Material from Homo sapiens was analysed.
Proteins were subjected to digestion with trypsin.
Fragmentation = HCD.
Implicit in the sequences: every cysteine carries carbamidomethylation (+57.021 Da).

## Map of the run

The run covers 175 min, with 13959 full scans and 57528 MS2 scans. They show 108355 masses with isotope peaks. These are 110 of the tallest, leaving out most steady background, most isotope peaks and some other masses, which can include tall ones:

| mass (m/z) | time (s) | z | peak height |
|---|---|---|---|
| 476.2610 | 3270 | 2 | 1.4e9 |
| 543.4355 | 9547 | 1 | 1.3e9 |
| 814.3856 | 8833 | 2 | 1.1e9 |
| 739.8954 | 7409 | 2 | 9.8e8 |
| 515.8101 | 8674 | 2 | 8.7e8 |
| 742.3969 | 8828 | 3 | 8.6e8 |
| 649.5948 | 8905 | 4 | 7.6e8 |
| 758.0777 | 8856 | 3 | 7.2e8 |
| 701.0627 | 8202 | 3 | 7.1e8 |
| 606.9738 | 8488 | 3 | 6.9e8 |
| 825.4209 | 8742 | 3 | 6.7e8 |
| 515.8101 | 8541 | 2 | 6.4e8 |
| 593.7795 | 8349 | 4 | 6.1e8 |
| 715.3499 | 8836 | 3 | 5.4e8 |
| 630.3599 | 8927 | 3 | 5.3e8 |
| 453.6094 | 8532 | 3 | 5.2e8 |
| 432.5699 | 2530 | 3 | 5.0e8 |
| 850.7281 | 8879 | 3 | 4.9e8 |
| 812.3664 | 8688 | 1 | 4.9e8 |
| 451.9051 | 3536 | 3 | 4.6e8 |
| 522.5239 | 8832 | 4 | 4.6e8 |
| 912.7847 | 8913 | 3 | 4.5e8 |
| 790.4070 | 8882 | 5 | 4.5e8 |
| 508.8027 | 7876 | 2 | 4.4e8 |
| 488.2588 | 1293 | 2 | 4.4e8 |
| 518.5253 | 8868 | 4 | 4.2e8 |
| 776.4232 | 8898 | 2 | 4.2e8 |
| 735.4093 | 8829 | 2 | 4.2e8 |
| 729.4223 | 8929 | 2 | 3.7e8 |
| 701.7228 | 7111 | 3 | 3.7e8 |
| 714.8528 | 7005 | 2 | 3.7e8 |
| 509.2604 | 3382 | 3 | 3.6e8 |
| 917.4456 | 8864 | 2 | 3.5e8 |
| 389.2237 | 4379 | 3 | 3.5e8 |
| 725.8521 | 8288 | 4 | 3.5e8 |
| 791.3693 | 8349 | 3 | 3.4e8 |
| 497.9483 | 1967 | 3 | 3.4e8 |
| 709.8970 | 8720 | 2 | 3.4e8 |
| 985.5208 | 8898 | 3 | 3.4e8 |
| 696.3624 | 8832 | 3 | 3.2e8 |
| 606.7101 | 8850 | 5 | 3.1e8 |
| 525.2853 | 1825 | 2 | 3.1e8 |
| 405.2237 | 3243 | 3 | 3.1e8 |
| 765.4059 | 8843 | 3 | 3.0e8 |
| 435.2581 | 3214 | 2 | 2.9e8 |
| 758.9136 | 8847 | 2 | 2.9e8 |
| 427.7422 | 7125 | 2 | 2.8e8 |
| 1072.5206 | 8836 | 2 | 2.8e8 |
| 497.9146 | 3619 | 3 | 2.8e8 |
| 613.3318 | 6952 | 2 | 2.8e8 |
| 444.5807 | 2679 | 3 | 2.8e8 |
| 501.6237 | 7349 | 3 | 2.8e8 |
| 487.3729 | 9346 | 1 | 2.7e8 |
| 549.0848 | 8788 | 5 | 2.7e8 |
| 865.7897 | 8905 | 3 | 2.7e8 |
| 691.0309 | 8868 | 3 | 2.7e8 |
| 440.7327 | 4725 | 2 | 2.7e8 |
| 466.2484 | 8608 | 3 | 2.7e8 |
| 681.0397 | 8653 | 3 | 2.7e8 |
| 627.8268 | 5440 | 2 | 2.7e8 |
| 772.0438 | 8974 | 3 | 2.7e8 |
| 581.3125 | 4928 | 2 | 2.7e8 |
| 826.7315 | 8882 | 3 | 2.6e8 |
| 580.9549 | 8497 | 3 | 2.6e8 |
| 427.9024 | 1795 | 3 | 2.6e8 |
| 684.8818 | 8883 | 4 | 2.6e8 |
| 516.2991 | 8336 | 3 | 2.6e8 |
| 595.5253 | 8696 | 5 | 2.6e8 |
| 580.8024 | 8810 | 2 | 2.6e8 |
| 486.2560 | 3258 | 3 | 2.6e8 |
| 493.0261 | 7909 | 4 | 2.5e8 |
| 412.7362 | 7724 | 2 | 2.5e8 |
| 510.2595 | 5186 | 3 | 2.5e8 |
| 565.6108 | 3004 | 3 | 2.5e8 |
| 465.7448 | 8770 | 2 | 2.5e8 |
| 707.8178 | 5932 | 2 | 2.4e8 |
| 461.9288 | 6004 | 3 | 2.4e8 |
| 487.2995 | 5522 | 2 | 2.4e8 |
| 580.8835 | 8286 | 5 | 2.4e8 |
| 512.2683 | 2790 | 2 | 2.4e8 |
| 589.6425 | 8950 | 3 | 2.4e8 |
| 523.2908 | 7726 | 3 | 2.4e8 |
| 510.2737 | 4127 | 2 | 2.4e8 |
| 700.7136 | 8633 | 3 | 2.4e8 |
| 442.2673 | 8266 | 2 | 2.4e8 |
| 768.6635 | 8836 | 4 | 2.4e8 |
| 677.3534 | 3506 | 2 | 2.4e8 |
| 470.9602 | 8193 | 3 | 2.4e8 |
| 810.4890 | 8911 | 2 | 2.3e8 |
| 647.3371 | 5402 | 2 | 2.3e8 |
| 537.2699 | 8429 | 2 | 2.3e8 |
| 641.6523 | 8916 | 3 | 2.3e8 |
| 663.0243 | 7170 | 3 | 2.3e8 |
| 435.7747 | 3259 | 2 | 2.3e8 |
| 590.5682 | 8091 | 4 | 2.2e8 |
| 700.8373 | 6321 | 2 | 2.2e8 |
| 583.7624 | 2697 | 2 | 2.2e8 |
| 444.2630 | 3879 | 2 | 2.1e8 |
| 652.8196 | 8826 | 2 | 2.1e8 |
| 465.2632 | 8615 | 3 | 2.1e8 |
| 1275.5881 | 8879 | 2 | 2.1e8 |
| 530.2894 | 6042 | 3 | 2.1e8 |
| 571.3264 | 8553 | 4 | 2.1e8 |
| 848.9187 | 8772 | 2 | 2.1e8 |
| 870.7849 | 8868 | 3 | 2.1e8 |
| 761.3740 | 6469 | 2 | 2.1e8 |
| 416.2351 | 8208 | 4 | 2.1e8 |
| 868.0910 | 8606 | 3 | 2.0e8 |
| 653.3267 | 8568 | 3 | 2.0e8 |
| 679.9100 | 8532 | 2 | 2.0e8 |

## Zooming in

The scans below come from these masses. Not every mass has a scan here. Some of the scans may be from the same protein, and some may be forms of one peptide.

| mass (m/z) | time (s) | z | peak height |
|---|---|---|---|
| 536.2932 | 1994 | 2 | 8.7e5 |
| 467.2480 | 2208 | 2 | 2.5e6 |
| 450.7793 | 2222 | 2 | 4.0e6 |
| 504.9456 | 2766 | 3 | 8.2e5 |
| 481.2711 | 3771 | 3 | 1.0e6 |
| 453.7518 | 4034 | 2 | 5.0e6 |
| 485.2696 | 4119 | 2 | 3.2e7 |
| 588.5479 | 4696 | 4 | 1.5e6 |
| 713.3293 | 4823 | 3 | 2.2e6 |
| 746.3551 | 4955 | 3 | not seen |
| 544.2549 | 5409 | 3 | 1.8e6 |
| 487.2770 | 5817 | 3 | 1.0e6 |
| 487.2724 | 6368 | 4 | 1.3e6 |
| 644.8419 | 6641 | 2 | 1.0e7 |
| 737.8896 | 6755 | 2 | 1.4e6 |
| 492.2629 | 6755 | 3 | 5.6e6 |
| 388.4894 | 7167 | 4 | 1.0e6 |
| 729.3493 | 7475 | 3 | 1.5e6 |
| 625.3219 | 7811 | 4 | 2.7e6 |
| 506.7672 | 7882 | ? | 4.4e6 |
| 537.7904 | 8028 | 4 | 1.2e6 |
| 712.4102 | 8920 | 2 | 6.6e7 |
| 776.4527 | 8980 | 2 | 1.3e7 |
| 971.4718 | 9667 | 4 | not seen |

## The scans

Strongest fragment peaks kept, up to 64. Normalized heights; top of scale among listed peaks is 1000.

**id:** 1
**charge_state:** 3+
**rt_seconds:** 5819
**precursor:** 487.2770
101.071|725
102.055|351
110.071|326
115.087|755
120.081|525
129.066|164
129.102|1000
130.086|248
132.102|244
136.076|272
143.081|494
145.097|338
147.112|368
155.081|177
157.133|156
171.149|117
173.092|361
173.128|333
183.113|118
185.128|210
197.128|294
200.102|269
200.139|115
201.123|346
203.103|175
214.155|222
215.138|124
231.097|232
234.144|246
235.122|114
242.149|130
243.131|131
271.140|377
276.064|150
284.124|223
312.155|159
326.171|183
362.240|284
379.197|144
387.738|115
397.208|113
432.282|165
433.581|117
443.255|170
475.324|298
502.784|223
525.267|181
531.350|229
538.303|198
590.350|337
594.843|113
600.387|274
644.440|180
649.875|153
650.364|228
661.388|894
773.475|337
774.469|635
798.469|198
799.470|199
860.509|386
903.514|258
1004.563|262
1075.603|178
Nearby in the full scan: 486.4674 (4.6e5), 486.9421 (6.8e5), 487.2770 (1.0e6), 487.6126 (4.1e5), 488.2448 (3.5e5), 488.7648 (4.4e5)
Matched peaks: 147.11 (y1), 234.14 (y2), 362.24 (y3), 475.32 (y4), 590.35 (y5), 661.39 (y6), 774.47 (y7), 387.74 (y7^2), 903.51 (y8), 1004.56 (y9), 502.78 (y9^2), 1075.60 (y10), 538.30 (y10^2), 594.84 (y11^2), 143.08 (b2), 271.14 (b3), 129.10 (y1-H2O), 130.09 (y1-NH3), 443.26 (y8-H2O^2), 649.88 (y12-H2O^2), 650.36 (y12-NH3^2), 115.09 (a2), 101.07 (Imm-Q), 102.06 (Imm-E)
Call: AAQLATEIADIKSK picked at isotope +1 - 99%
Protein: Early endosome antigen 1 (EEA1, Q15075)

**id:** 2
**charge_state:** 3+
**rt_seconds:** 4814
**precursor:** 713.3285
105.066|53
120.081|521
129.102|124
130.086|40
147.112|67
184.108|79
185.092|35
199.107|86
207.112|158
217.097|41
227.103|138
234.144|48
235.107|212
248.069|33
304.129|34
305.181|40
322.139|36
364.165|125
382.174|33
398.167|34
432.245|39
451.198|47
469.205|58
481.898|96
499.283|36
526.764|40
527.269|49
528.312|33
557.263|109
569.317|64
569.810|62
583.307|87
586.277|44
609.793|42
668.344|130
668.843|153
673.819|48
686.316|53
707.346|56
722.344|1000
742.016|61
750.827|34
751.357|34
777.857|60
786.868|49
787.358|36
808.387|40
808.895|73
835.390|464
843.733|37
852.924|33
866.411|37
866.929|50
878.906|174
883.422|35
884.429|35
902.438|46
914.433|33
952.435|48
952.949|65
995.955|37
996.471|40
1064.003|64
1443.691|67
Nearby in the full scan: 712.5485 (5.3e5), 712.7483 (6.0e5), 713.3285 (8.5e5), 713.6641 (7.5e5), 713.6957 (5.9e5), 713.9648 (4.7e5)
Matched peaks: 147.11 (y1), 234.14 (y2), 432.25 (y4), 609.79 (y13^2), 673.82 (y15^2), 1443.69 (y16), 722.34 (y16^2), 786.87 (y17^2), 835.39 (y18^2), 878.91 (y19^2), 586.28 (y19^3), 952.44 (y20^2), 995.96 (y21^2), 235.11 (b2), 382.17 (b3), 469.21 (b4), 129.10 (y1-H2O), 130.09 (y1-NH3), 777.86 (y17-H2O^2), 217.10 (b2-H2O), 364.17 (b3-H2O), 451.20 (b4-H2O), 207.11 (a2), 185.09 (int. SP), 199.11 (int. PT), 227.10 (int. PE), 304.13 (int. SFS-H2O), 322.14 (int. SFS), 398.17 (int. PGAGD), 120.08 (Imm-F)
Call: FSFSPEPGAGDEARGGGSPTSK - 99%
Protein: Serine/threonine-protein kinase BRSK1 (BRSK1, Q8TDC3)

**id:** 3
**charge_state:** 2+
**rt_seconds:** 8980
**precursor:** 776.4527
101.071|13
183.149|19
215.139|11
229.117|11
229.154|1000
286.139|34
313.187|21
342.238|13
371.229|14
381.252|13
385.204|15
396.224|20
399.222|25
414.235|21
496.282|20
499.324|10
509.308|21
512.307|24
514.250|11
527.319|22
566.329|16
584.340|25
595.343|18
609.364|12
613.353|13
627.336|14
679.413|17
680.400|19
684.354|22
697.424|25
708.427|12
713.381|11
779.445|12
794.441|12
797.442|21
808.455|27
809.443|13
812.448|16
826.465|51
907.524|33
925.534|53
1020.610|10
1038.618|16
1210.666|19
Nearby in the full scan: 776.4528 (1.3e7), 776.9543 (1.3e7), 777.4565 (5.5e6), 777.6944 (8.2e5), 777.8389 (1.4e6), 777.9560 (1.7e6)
Matched peaks: 229.15 (y2), 342.24 (y3), 313.19 (b3), 414.24 (b4), 527.32 (b5), 584.34 (b6), 697.42 (b7), 826.47 (b8), 925.53 (b9), 1038.62 (b10), 1210.67 (b12), 609.36 (y6-H2O), 708.43 (y7-H2O), 396.22 (b4-H2O), 509.31 (b5-H2O), 566.33 (b6-H2O), 679.41 (b7-H2O), 680.40 (b7-NH3), 808.46 (b8-H2O), 809.44 (b8-NH3), 907.52 (b9-H2O), 1020.61 (b10-H2O), 499.32 (a5), 215.14 (int. TL), 229.12 (int. EV), 286.14 (int. LGD), 399.22 (int. GLEV), 101.07 (Imm-Q)
Call: LAQTLGLEVLGDIPL - 99%
Protein: Iron-sulfur cluster transfer protein NUBPL (NUBPL, Q8TB37)

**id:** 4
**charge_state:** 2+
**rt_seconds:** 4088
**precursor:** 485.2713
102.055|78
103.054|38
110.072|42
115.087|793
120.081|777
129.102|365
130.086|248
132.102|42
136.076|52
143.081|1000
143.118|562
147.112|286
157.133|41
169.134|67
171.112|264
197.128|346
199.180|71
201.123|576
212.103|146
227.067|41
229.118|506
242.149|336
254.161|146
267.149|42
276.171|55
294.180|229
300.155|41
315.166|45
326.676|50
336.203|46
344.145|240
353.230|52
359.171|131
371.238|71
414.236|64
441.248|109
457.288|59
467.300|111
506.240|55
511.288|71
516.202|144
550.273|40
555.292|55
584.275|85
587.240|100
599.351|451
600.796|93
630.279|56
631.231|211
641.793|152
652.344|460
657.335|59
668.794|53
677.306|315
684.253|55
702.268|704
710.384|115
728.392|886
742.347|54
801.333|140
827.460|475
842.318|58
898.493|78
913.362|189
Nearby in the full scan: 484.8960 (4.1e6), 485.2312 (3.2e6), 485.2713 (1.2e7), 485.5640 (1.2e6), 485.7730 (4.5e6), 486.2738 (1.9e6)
Matched peaks: 132.10 (y1), 599.35 (y5), 728.39 (y6), 827.46 (y7), 414.24 (y7^2), 898.49 (y8), 143.08 (b2), 242.15 (b3), 467.30 (y4-NH3), 710.38 (y6-H2O), 115.09 (a2), 300.16 (int. AVE), 344.15 (int. VED), 353.23 (int. PRV), 102.06 (Imm-E)
Call: AAVEDPRVL - 99%
Protein: Dihydrolipoyllysine-residue succinyltransferase component of 2-oxoglutarate dehydrogenase complex, mitochondrial (DLST, P36957)

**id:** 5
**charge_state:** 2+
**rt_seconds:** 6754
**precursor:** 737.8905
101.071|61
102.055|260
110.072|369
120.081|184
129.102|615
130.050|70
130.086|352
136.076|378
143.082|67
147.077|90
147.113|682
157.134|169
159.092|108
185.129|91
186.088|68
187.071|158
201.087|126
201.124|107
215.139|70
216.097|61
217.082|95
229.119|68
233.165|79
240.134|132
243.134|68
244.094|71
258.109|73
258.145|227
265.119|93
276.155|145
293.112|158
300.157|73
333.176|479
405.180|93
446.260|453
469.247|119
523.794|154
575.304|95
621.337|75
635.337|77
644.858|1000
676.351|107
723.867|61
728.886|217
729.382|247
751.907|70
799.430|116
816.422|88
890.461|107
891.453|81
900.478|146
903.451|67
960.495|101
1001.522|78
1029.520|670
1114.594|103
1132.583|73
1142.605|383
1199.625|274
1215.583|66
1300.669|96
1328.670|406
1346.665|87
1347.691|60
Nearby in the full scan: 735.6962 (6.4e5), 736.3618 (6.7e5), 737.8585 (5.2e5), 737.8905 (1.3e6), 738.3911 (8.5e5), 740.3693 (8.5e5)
Matched peaks: 147.11 (y1), 276.16 (y2), 333.18 (y3), 446.26 (y4), 575.30 (y5), 676.35 (y6), 523.79 (y9^2), 644.86 (y11^2), 187.07 (b2), 300.16 (b3), 799.43 (b7), 900.48 (b8), 1029.52 (b9), 1142.61 (b10), 1199.63 (b11), 1328.67 (b12), 129.10 (y1-H2O), 130.09 (y1-NH3), 258.15 (y2-H2O), 1001.52 (a9), 1300.67 (a12), 728.89 (parent-H2O^2), 729.38 (parent-NH3^2), 201.12 (int. DI-CO), 215.14 (int. TI), 229.12 (int. DI), 243.13 (int. IE), 102.06 (Imm-E)
Call: ADIERTITELGEK - 99%
Protein: Dihydrolipoyllysine-residue succinyltransferase component of 2-oxoglutarate dehydrogenase complex, mitochondrial (DLST, P36957)

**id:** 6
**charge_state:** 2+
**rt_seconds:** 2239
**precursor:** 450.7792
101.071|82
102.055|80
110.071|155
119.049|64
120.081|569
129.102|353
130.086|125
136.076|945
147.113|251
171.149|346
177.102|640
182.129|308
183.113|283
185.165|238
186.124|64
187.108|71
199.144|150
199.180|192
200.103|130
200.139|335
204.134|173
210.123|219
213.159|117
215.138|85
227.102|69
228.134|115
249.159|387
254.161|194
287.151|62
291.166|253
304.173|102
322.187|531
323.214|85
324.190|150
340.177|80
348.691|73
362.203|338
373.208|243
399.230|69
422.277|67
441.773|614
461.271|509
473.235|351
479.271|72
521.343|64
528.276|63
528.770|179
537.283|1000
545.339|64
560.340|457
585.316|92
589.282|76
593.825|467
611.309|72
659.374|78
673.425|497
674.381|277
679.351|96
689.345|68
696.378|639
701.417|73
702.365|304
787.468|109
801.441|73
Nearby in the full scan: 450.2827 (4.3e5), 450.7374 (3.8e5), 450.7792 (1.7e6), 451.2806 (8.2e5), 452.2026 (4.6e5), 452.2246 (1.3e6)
Matched peaks: 147.11 (y1), 204.13 (y2), 291.17 (y3), 362.20 (y4), 461.27 (y5), 560.34 (y6), 673.43 (y7), 228.13 (b2), 129.10 (y1-H2O), 130.09 (y1-NH3), 186.12 (y2-H2O), 187.11 (y2-NH3), 210.12 (b2-H2O), 324.19 (b3-NH3), 422.28 (b4-H2O), 521.34 (b5-H2O), 101.07 (a1), 200.14 (a2), 441.77 (parent-H2O^2)
Call: QVIVVASGK - 99%
Protein: Iron-sulfur cluster transfer protein NUBPL (NUBPL, Q8TB37)

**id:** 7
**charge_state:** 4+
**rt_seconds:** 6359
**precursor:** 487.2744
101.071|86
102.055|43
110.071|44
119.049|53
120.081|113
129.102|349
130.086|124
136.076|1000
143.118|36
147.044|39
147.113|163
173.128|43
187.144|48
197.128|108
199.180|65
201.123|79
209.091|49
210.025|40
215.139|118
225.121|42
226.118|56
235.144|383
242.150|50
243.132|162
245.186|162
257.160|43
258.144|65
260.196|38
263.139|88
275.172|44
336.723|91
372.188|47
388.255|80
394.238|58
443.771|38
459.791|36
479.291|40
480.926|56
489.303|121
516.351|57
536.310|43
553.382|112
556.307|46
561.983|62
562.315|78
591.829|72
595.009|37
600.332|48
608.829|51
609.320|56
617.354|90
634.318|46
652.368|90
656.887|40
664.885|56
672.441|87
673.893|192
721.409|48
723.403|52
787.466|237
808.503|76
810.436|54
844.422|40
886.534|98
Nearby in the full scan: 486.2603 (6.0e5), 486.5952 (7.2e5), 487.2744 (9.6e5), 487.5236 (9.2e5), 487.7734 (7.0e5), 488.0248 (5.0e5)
Matched peaks: 147.11 (y1), 260.20 (y2), 388.26 (y3), 516.35 (y4), 672.44 (y6), 336.72 (y6^2), 787.47 (y7), 394.24 (y7^2), 886.53 (y8), 443.77 (y8^2), 479.29 (y9^2), 536.31 (y10^2), 600.33 (y11^2), 656.89 (y12^2), 721.41 (y13^2), 561.98 (y15^3), 595.01 (y16^3), 263.14 (b2), 634.32 (b5), 129.10 (y1-H2O), 130.09 (y1-NH3), 591.83 (y11-NH3^2), 235.14 (a2), 215.14 (int. EI-CO), 225.12 (int. EI-H2O), 242.15 (int. IQ), 243.13 (int. EI), 257.16 (int. KQ), 258.14 (int. KE), 372.19 (int. NKE), 101.07 (Imm-Q), 102.06 (Imm-E), 136.08 (Imm-Y), 562.32 (y15^3 iso1)
Call: YVNKEIQNAVN(+0.98)GVKQIK - 99%
Protein: Clusterin (CLU, P10909)

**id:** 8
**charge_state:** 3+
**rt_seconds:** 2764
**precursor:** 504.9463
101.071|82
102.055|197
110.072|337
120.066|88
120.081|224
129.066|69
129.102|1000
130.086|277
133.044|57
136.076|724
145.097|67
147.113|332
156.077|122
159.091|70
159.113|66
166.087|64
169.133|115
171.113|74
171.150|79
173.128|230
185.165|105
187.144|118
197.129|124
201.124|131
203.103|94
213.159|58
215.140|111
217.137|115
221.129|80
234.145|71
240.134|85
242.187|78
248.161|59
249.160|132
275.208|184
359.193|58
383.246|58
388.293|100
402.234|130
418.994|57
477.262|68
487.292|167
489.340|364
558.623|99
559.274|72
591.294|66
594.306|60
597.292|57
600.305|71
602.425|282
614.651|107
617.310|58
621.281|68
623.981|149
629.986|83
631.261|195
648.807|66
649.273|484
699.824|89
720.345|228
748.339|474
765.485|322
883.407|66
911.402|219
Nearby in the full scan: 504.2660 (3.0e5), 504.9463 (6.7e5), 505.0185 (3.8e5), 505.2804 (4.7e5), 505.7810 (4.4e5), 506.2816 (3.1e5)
Matched peaks: 147.11 (y1), 275.21 (y2), 388.29 (y3), 489.34 (y4), 602.43 (y5), 765.49 (y6), 383.25 (y6^2), 649.27 (b6), 748.34 (b7), 911.40 (b8), 129.10 (y1-H2O), 130.09 (y1-NH3), 631.26 (b6-H2O), 133.04 (a1), 621.28 (a6), 720.35 (a7), 883.41 (a8), 187.14 (int. IT-CO), 197.13 (int. IT-H2O), 215.14 (int. IT), 242.19 (int. LK), 136.08 (Imm-Y)
Call: CRTSGSVYITLKK - 99%
Protein: Signal recognition particle 14 kDa protein (SRP14, P37108)

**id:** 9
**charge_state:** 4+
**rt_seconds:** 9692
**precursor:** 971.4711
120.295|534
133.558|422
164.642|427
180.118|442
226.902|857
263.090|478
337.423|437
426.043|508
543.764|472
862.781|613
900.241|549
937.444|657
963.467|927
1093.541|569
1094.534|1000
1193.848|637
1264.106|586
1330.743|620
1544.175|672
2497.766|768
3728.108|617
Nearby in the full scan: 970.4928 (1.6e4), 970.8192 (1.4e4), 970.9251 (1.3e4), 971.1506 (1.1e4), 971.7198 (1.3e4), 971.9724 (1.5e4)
Matched peaks: no ion series assigned
Call: not identified

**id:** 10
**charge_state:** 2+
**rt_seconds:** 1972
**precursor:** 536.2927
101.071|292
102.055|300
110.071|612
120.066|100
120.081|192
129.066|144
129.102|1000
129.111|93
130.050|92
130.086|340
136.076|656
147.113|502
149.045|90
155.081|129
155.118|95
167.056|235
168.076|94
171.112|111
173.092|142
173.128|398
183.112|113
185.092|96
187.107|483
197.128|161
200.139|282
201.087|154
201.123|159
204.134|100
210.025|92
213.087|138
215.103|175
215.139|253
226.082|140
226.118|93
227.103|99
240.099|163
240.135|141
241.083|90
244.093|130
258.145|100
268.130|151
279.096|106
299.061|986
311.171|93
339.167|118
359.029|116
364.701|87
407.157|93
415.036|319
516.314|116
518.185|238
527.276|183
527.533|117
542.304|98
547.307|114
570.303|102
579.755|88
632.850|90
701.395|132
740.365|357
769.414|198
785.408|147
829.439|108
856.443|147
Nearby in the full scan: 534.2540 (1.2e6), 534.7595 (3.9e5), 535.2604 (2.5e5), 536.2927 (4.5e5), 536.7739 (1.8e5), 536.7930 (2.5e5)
Matched peaks: 147.11 (y1), 516.31 (y5), 701.40 (y7), 829.44 (y8), 129.10 (y1-H2O), 130.09 (y1-NH3), 102.06 (a1), 215.14 (a2), 101.07 (Imm-Q)
Call: EIQNAVNGVK - 90%
Protein: Clusterin (CLU, P10909)

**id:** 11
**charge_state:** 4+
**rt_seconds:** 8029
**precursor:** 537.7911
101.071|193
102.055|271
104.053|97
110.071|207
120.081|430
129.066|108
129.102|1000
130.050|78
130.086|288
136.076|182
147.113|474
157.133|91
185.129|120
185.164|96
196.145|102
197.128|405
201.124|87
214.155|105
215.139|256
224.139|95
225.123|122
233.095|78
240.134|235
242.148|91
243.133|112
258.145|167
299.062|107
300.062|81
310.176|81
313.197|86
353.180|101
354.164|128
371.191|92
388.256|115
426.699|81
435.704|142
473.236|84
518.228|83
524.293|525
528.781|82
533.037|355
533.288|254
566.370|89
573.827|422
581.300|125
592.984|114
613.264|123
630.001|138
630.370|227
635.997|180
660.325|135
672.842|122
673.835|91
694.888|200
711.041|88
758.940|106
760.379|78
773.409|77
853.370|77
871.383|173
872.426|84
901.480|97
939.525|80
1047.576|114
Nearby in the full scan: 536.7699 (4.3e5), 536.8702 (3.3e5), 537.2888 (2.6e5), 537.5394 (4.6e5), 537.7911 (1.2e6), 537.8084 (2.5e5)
Matched peaks: 147.11 (y1), 388.26 (y3), 1047.58 (y9), 524.29 (y9^2), 573.83 (y10^2), 630.37 (y11^2), 694.89 (y12^2), 758.94 (y13^2), 592.98 (y15^3), 636.00 (y16^3), 242.15 (b2), 371.19 (b3), 129.10 (y1-H2O), 130.09 (y1-NH3), 258.15 (y2-NH3), 224.14 (b2-H2O), 225.12 (b2-NH3), 353.18 (b3-H2O), 354.16 (b3-NH3), 613.26 (b5-H2O), 871.38 (b7-NH3), 435.70 (b7-H2O^2), 101.07 (a1), 214.16 (a2), 533.04 (parent-H2O^4), 533.29 (parent-NH3^4), 215.14 (int. LE-CO), 243.13 (int. LE), 518.23 (int. EMEK), 102.06 (Imm-E), 104.05 (Imm-M)
Call: QLEMEKEIVSSTRLDLQK picked at isotope +1 - 99%
Protein: Early endosome antigen 1 (EEA1, Q15075)

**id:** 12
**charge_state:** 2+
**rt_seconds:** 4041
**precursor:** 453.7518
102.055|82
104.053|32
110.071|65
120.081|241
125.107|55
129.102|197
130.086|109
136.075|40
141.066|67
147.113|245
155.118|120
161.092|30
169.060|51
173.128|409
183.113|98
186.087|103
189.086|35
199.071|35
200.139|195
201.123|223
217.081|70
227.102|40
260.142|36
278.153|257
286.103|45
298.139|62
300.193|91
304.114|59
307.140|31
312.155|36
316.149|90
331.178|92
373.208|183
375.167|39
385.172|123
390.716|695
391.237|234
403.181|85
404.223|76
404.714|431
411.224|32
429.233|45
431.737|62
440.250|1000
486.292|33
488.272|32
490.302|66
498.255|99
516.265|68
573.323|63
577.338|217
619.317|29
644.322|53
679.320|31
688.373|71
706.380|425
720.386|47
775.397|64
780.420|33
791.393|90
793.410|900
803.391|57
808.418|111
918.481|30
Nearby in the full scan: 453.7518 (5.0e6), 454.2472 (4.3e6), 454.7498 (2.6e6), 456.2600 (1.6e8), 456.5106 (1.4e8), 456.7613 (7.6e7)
Matched peaks: 147.11 (y1), 278.15 (y2), 391.24 (y3), 490.30 (y4), 577.34 (y5), 706.38 (y6), 793.41 (y7), 201.12 (b2), 516.27 (b5), 129.10 (y1-H2O), 130.09 (y1-NH3), 260.14 (y2-H2O), 688.37 (y6-H2O), 775.40 (y7-H2O), 183.11 (b2-H2O), 312.16 (b3-H2O), 498.26 (b5-H2O), 173.13 (a2), 488.27 (a5), 189.09 (int. SE-CO), 199.07 (int. SE-H2O), 217.08 (int. SE), 286.10 (int. SES-H2O), 298.14 (int. ESV-H2O), 300.19 (int. SVL), 304.11 (int. SES), 316.15 (int. ESV), 403.18 (int. SESV), 429.23 (int. ESVL), 102.06 (Imm-E), 104.05 (Imm-M)
Call: LSESVLMK - 99%
Protein: Serine/threonine-protein kinase BRSK1 (BRSK1, Q8TDC3) (or a close relative)

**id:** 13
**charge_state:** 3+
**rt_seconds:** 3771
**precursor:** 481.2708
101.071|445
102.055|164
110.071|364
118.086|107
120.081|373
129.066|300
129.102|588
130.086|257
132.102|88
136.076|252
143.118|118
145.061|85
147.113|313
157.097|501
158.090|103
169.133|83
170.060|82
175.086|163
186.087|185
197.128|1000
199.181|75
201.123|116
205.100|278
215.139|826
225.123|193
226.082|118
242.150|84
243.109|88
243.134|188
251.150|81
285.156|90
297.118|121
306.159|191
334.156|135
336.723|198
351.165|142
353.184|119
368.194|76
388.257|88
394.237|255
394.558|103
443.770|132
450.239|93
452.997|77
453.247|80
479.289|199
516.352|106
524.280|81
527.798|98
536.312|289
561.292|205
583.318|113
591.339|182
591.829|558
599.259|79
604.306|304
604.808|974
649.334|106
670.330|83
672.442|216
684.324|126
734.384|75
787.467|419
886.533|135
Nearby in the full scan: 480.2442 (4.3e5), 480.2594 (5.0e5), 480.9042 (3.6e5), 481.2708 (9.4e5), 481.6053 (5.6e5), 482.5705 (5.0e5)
Compared with scan 7, the neutral mass is about 504.28 Da lighter. Shared peaks include that scan's y6, y6^2, y7, y7^2, y8, y8^2, y9^2 and y10^2.
Matched peaks: 147.11 (y1), 388.26 (y3), 516.35 (y4), 672.44 (y6), 336.72 (y6^2), 787.47 (y7), 394.24 (y7^2), 886.53 (y8), 443.77 (y8^2), 479.29 (y9^2), 536.31 (y10^2), 243.13 (b2), 129.10 (y1-H2O), 130.09 (y1-NH3), 527.80 (y10-NH3^2), 591.83 (y11-NH3^2), 225.12 (b2-H2O), 353.18 (b3-H2O), 102.06 (a1), 215.14 (a2), 285.16 (int. NAV), 101.07 (Imm-Q)
Call: EIQNAVN(+0.98)GVKQIK - 99%
Protein: Clusterin (CLU, P10909)

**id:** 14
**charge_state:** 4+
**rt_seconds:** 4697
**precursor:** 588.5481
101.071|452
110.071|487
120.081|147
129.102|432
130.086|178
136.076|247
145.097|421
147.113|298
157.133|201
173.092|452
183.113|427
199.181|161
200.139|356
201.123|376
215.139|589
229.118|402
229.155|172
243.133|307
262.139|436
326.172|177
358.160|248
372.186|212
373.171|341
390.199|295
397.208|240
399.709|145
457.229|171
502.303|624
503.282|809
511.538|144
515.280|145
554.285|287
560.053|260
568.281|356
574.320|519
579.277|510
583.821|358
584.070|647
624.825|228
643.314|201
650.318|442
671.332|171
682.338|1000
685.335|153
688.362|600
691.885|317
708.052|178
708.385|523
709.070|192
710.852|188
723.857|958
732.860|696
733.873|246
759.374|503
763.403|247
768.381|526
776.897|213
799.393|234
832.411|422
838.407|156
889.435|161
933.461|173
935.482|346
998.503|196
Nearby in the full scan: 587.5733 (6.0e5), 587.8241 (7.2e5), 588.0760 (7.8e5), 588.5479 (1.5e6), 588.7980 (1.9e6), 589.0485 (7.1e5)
Matched peaks: 147.11 (y1), 262.14 (y2), 390.20 (y3), 503.28 (y4), 574.32 (y5), 688.36 (y6), 173.09 (b2), 643.31 (b6), 998.50 (b9), 568.28 (b10^2), 624.83 (b11^2), 682.34 (b12^2), 732.86 (b13^2), 768.38 (b14^2), 832.41 (b15^2), 889.44 (b16^2), 129.10 (y1-H2O), 130.09 (y1-NH3), 372.19 (y3-H2O), 373.17 (y3-NH3), 671.33 (y6-NH3), 799.39 (y7-NH3), 399.71 (y7-H2O^2), 723.86 (b13-H2O^2), 759.37 (b14-H2O^2), 145.10 (a2), 201.12 (int. DL-CO), 229.12 (int. DL), 101.07 (Imm-Q), 110.07 (Imm-H)
Call: TAQRADLQNHLDTAQNALQDK - 99%
Protein: Early endosome antigen 1 (EEA1, Q15075)
Likely also present: EITALAPSTM(+15.99)K (2+), giving 243.13 (b2), 579.28 (y5), 650.32 (y6), 763.40 (y7), 935.48 (y9)

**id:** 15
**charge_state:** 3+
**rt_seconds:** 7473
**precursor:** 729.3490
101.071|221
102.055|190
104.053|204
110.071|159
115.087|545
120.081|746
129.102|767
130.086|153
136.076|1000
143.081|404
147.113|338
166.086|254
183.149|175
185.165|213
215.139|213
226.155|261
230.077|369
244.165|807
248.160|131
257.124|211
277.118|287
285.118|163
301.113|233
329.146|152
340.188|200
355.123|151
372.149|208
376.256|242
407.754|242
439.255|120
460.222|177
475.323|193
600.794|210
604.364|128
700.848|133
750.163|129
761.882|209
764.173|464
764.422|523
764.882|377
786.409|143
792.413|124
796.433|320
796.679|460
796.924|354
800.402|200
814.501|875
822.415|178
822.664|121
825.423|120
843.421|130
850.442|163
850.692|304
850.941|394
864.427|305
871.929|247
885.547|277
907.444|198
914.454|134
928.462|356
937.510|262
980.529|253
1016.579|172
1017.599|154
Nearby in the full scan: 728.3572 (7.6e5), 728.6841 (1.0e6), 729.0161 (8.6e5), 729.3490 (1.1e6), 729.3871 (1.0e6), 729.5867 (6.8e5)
Matched peaks: no ion series assigned
Call: none found

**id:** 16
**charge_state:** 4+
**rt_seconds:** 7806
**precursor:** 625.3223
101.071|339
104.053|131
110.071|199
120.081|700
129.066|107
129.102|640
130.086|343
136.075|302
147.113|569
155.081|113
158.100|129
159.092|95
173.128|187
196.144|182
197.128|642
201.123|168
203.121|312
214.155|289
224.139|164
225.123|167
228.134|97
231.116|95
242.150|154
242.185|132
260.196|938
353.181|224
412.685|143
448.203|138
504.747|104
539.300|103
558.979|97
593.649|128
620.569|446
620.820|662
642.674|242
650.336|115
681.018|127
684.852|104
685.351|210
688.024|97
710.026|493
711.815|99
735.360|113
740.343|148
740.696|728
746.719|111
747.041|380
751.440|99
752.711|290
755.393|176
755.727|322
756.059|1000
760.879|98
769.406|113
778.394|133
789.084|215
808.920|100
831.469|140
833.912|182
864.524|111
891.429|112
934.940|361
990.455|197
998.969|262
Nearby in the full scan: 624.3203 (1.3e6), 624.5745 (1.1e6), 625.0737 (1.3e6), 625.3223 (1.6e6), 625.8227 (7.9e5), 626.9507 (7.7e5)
Matched peaks: 147.11 (y1), 260.20 (y2), 831.47 (y7), 539.30 (y14^3), 593.65 (y15^3), 642.67 (y16^3), 681.02 (y17^3), 710.03 (y18^3), 752.71 (y19^3), 242.15 (b2), 833.91 (b14^2), 129.10 (y1-H2O), 130.09 (y1-NH3), 242.19 (y2-H2O), 224.14 (b2-H2O), 225.12 (b2-NH3), 353.18 (b3-NH3), 711.82 (b12-H2O^2), 101.07 (a1), 214.16 (a2), 620.57 (parent-H2O^4), 620.82 (parent-NH3^4), 120.08 (Imm-F), 136.08 (Imm-Y)
Call: QLQSDFYGRESELLATRQDLK picked at isotope +1 - 90%
Protein: Early endosome antigen 1 (EEA1, Q15075)

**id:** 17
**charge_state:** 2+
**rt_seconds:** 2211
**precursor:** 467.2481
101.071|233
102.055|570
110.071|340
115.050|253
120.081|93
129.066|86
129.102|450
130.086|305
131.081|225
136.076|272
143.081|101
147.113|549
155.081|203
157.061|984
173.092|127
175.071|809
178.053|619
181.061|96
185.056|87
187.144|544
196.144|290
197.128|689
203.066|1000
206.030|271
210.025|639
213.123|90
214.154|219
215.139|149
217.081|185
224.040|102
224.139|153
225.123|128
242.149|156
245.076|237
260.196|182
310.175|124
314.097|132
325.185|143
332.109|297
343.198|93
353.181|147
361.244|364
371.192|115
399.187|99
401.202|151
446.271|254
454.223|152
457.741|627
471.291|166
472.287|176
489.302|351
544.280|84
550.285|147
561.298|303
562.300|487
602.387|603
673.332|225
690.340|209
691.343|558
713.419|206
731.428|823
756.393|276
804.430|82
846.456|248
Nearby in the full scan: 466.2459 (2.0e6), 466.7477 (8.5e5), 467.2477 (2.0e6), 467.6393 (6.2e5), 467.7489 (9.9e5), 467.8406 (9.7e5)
Matched peaks: 147.11 (y1), 260.20 (y2), 361.24 (y3), 489.30 (y4), 602.39 (y5), 731.43 (y6), 846.46 (y7), 203.07 (b2), 332.11 (b3), 129.10 (y1-H2O), 130.09 (y1-NH3), 471.29 (y4-H2O), 713.42 (y6-H2O), 185.06 (b2-H2O), 314.10 (b3-H2O), 175.07 (a2), 325.19 (int. LQT-H2O), 343.20 (int. LQT), 353.18 (int. ELQ-H2O), 371.19 (int. ELQ), 101.07 (Imm-Q), 102.06 (Imm-E)
Call: SDELQTIK - 99%
Protein: RNA-binding Raly-like protein (RALYL, Q86SE5)

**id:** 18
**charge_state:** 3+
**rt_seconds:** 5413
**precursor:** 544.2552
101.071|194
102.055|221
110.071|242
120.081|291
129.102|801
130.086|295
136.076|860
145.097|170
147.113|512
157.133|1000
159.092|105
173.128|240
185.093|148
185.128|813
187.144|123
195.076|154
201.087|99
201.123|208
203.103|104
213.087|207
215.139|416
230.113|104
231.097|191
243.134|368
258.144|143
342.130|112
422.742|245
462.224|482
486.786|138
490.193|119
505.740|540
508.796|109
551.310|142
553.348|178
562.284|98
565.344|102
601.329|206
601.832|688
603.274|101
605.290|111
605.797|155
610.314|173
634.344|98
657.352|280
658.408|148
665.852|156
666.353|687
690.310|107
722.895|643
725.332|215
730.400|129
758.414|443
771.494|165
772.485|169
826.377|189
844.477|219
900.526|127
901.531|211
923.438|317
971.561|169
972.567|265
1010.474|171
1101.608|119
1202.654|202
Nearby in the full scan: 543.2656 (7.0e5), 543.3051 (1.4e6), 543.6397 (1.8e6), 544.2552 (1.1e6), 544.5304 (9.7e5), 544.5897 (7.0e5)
Matched peaks: 147.11 (y1), 610.31 (y4), 725.33 (y5), 923.44 (y7), 462.22 (y7^2), 1010.47 (y8), 505.74 (y8^2), 562.28 (y9^2), 605.80 (y10^2), 129.10 (y1-H2O), 130.09 (y1-NH3), 490.19 (b4-H2O), 603.27 (b5-H2O), 690.31 (b6-H2O), 101.07 (a1), 230.11 (a2), 102.06 (Imm-E), 120.08 (Imm-F), 136.08 (Imm-Y)
Call: QEYSISPTDFCRK - 99%
Protein: Mitochondrial Rho GTPase 1 (RHOT1, Q8IXI2)

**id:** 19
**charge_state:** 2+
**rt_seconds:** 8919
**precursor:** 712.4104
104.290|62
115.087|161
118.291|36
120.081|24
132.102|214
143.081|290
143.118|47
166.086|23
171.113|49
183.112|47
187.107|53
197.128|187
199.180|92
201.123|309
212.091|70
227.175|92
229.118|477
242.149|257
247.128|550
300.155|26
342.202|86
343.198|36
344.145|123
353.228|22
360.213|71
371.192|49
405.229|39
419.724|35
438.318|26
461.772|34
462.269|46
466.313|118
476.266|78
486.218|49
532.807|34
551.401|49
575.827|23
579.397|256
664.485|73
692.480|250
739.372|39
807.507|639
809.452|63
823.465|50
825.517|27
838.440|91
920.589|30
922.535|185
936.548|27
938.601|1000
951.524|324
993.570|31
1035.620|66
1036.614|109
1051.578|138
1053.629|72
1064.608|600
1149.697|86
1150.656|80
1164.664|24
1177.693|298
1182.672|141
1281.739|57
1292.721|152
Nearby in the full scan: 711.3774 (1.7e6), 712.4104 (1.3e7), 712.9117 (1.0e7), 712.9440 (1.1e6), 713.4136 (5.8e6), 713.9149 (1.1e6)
Relative to scan 4, the neutral mass is about 454.28 Da heavier. Shared peaks include scan 4's b2, b3 and y1. Shifted by that mass: scan 4's y5 to 1053.63 (y9 here), y6 to 1182.67 (y10 here), y7 to 1281.74 (y11 here).
Matched peaks: 132.10 (y1), 247.13 (y2), 360.21 (y3), 938.60 (y8), 1053.63 (y9), 1182.67 (y10), 1281.74 (y11), 143.08 (b2), 242.15 (b3), 371.19 (b4), 486.22 (b5), 739.37 (b7), 838.44 (b8), 419.72 (b8^2), 951.52 (b9), 476.27 (b9^2), 1064.61 (b10), 532.81 (b10^2), 1177.69 (b11), 1292.72 (b12), 229.12 (y2-H2O), 342.20 (y3-H2O), 920.59 (y8-H2O), 1035.62 (y9-H2O), 1164.66 (y10-H2O), 115.09 (a2), 343.20 (a4), 1036.61 (a10), 1149.70 (a11), 143.12 (int. AV-CO), 171.11 (int. AV), 199.18 (int. LL-CO), 227.18 (int. LL), 300.16 (int. AVE), 344.15 (int. VED), 353.23 (int. PRV), 466.31 (int. PRVL), 579.40 (int. PRVLL), 692.48 (int. PRVLLL)
Call: AAVEDPRVLLLDL - 99%
Protein: Dihydrolipoyllysine-residue succinyltransferase component of 2-oxoglutarate dehydrogenase complex, mitochondrial (DLST, P36957)

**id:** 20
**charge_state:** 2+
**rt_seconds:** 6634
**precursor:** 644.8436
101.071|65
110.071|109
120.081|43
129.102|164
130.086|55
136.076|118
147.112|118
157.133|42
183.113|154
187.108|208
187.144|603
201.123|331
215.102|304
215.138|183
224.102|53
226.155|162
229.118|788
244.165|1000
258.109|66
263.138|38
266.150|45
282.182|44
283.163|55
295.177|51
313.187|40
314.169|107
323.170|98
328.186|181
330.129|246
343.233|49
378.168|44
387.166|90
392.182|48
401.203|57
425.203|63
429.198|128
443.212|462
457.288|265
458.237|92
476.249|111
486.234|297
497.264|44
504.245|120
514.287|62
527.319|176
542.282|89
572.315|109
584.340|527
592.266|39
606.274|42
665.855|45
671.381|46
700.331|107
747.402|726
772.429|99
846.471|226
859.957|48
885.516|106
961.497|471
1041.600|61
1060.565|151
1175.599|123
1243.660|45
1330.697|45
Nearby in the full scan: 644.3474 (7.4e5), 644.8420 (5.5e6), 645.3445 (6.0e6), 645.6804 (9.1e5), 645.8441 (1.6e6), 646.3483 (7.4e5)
Matched peaks: 147.11 (y1), 244.17 (y2), 343.23 (y3), 527.32 (y5), 584.34 (y6), 747.40 (y7), 846.47 (y8), 961.50 (y9), 1060.57 (y10), 1175.60 (y11), 229.12 (b2), 328.19 (b3), 443.21 (b4), 542.28 (b5), 129.10 (y1-H2O), 130.09 (y1-NH3), 226.16 (y2-H2O), 425.20 (b4-H2O), 201.12 (a2), 514.29 (a5), 187.11 (int. SV), 215.10 (int. DV), 263.14 (int. VY), 314.17 (int. VDV), 330.13 (int. DVD), 378.17 (int. DVY), 429.20 (int. DVDV), 136.08 (Imm-Y)
Call: LDVDVYGPSVPK - 99%
Protein: Iron-sulfur cluster transfer protein NUBPL (NUBPL, Q8TB37)

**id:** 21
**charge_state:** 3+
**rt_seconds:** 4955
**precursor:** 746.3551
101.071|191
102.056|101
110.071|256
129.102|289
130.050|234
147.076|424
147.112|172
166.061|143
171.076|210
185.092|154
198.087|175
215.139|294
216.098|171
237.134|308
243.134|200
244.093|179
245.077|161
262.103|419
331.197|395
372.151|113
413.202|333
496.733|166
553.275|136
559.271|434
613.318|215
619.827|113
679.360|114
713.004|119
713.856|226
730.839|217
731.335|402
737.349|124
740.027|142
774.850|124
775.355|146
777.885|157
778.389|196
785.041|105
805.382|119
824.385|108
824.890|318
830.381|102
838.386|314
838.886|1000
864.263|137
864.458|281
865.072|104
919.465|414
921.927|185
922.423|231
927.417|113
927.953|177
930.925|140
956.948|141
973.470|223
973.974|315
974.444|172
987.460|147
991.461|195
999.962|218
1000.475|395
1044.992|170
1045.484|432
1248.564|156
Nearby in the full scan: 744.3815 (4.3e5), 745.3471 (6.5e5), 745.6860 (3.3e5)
Matched peaks: no ion series assigned
Call: no peptide assigned

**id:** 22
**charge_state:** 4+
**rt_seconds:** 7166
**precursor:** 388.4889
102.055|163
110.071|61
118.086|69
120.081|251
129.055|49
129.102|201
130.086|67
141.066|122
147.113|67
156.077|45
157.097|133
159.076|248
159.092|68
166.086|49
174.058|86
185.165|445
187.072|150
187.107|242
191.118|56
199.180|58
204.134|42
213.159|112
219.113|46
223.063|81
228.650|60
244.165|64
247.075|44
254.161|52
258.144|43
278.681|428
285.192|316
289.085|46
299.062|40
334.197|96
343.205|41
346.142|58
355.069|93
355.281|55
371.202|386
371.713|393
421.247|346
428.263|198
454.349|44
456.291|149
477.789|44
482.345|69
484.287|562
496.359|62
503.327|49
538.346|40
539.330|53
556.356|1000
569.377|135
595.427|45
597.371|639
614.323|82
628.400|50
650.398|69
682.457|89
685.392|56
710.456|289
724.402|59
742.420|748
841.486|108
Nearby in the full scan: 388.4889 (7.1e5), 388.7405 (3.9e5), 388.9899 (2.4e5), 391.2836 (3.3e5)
Matched peaks: 147.11 (y1), 204.13 (y2), 556.36 (y5), 278.68 (y5^2), 685.39 (y6), 343.21 (y6^2), 742.42 (y7), 371.71 (y7^2), 841.49 (y8), 421.25 (y8^2), 477.79 (y9^2), 371.20 (b3), 484.29 (b4), 597.37 (b5), 710.46 (b6), 129.10 (y1-H2O), 130.09 (y1-NH3), 285.19 (y3-H2O), 539.33 (y5-NH3), 334.20 (y6-H2O^2), 724.40 (y7-H2O), 187.11 (a2), 456.29 (a4), 569.38 (a5), 682.46 (a6), 157.10 (int. VG), 159.08 (int. GE-CO), 185.17 (int. LV-CO), 187.07 (int. GE), 213.16 (int. LV), 254.16 (int. PR), 482.35 (int. VRIL), 496.36 (int. RILL), 102.06 (Imm-E)
Call: DVRILLVGEPRVGK - 99%
Protein: Mitochondrial Rho GTPase 1 (RHOT1, Q8IXI2)

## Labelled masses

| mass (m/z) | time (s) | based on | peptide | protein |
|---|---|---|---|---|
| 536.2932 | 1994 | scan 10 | EIQNAVNGVK | CLU |
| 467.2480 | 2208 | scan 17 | SDELQTIK | RALYL |
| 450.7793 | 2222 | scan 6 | QVIVVASGK | NUBPL |
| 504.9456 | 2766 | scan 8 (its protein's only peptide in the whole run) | CRTSGSVYITLKK | SRP14 (rests on one peptide) |
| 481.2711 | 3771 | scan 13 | EIQNAVN(+0.98)GVKQIK | CLU |
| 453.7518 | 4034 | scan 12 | LSESVLMK | BRSK1 (or a close relative) |
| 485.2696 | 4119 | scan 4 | AAVEDPRVL | DLST |
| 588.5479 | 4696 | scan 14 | TAQRADLQNHLDTAQNALQDK | EEA1 |
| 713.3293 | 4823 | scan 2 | FSFSPEPGAGDEARGGGSPTSK | BRSK1 |
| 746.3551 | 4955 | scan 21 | unknown | - |
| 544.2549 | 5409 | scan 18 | QEYSISPTDFCRK | RHOT1 |
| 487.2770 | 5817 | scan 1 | AAQLATEIADIKSK picked at isotope +1 | EEA1 |
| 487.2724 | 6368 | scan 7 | YVNKEIQNAVN(+0.98)GVKQIK | CLU |
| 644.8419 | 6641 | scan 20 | LDVDVYGPSVPK | NUBPL |
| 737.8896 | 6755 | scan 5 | ADIERTITELGEK | DLST |
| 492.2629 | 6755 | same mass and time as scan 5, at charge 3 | ADIERTITELGEK | DLST |
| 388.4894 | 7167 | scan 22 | DVRILLVGEPRVGK | RHOT1 |
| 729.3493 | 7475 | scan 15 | unknown | - |
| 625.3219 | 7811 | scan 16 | QLQSDFYGRESELLATRQDLK picked at isotope +1 | EEA1 |
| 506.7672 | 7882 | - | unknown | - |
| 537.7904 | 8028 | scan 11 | QLEMEKEIVSSTRLDLQK picked at isotope +1 | EEA1 |
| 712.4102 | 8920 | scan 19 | AAVEDPRVLLLDL | DLST |
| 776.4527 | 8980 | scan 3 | LAQTLGLEVLGDIPL | NUBPL |
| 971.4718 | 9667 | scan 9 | unknown | - |

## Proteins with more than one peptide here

- Scans 1, 11, 14 and 16: 4 peptides of Early endosome antigen 1 (EEA1, Q15075). These scans cover residues 165-178, 659-679, 773-790 and 1030-1050 of its 1411 residues.
- Scans 2 and 12: 2 peptides of Serine/threonine-protein kinase BRSK1 (BRSK1, Q8TDC3). These scans cover residues 70-77 and 453-474 of its 778 residues. 1 of the peptides could also come from a close relative.
- Scans 3, 6 and 20: 3 peptides of Iron-sulfur cluster transfer protein NUBPL (NUBPL, Q8TB37). These scans cover residues 68-76, 104-115 and 262-276 of its 319 residues.
- Scans 4, 5 and 19: 3 peptides of Dihydrolipoyllysine-residue succinyltransferase component of 2-oxoglutarate dehydrogenase complex, mitochondrial (DLST, P36957). These scans cover residues 341-353 and 441-453 of its 453 residues.
- Scans 7, 10 and 13: 3 peptides of Clusterin (CLU, P10909). These scans cover residues 41-57 of its 449 residues.
- Scans 18 and 22: 2 peptides of Mitochondrial Rho GTPase 1 (RHOT1, Q8IXI2). These scans cover residues 4-17 and 536-548 of its 618 residues.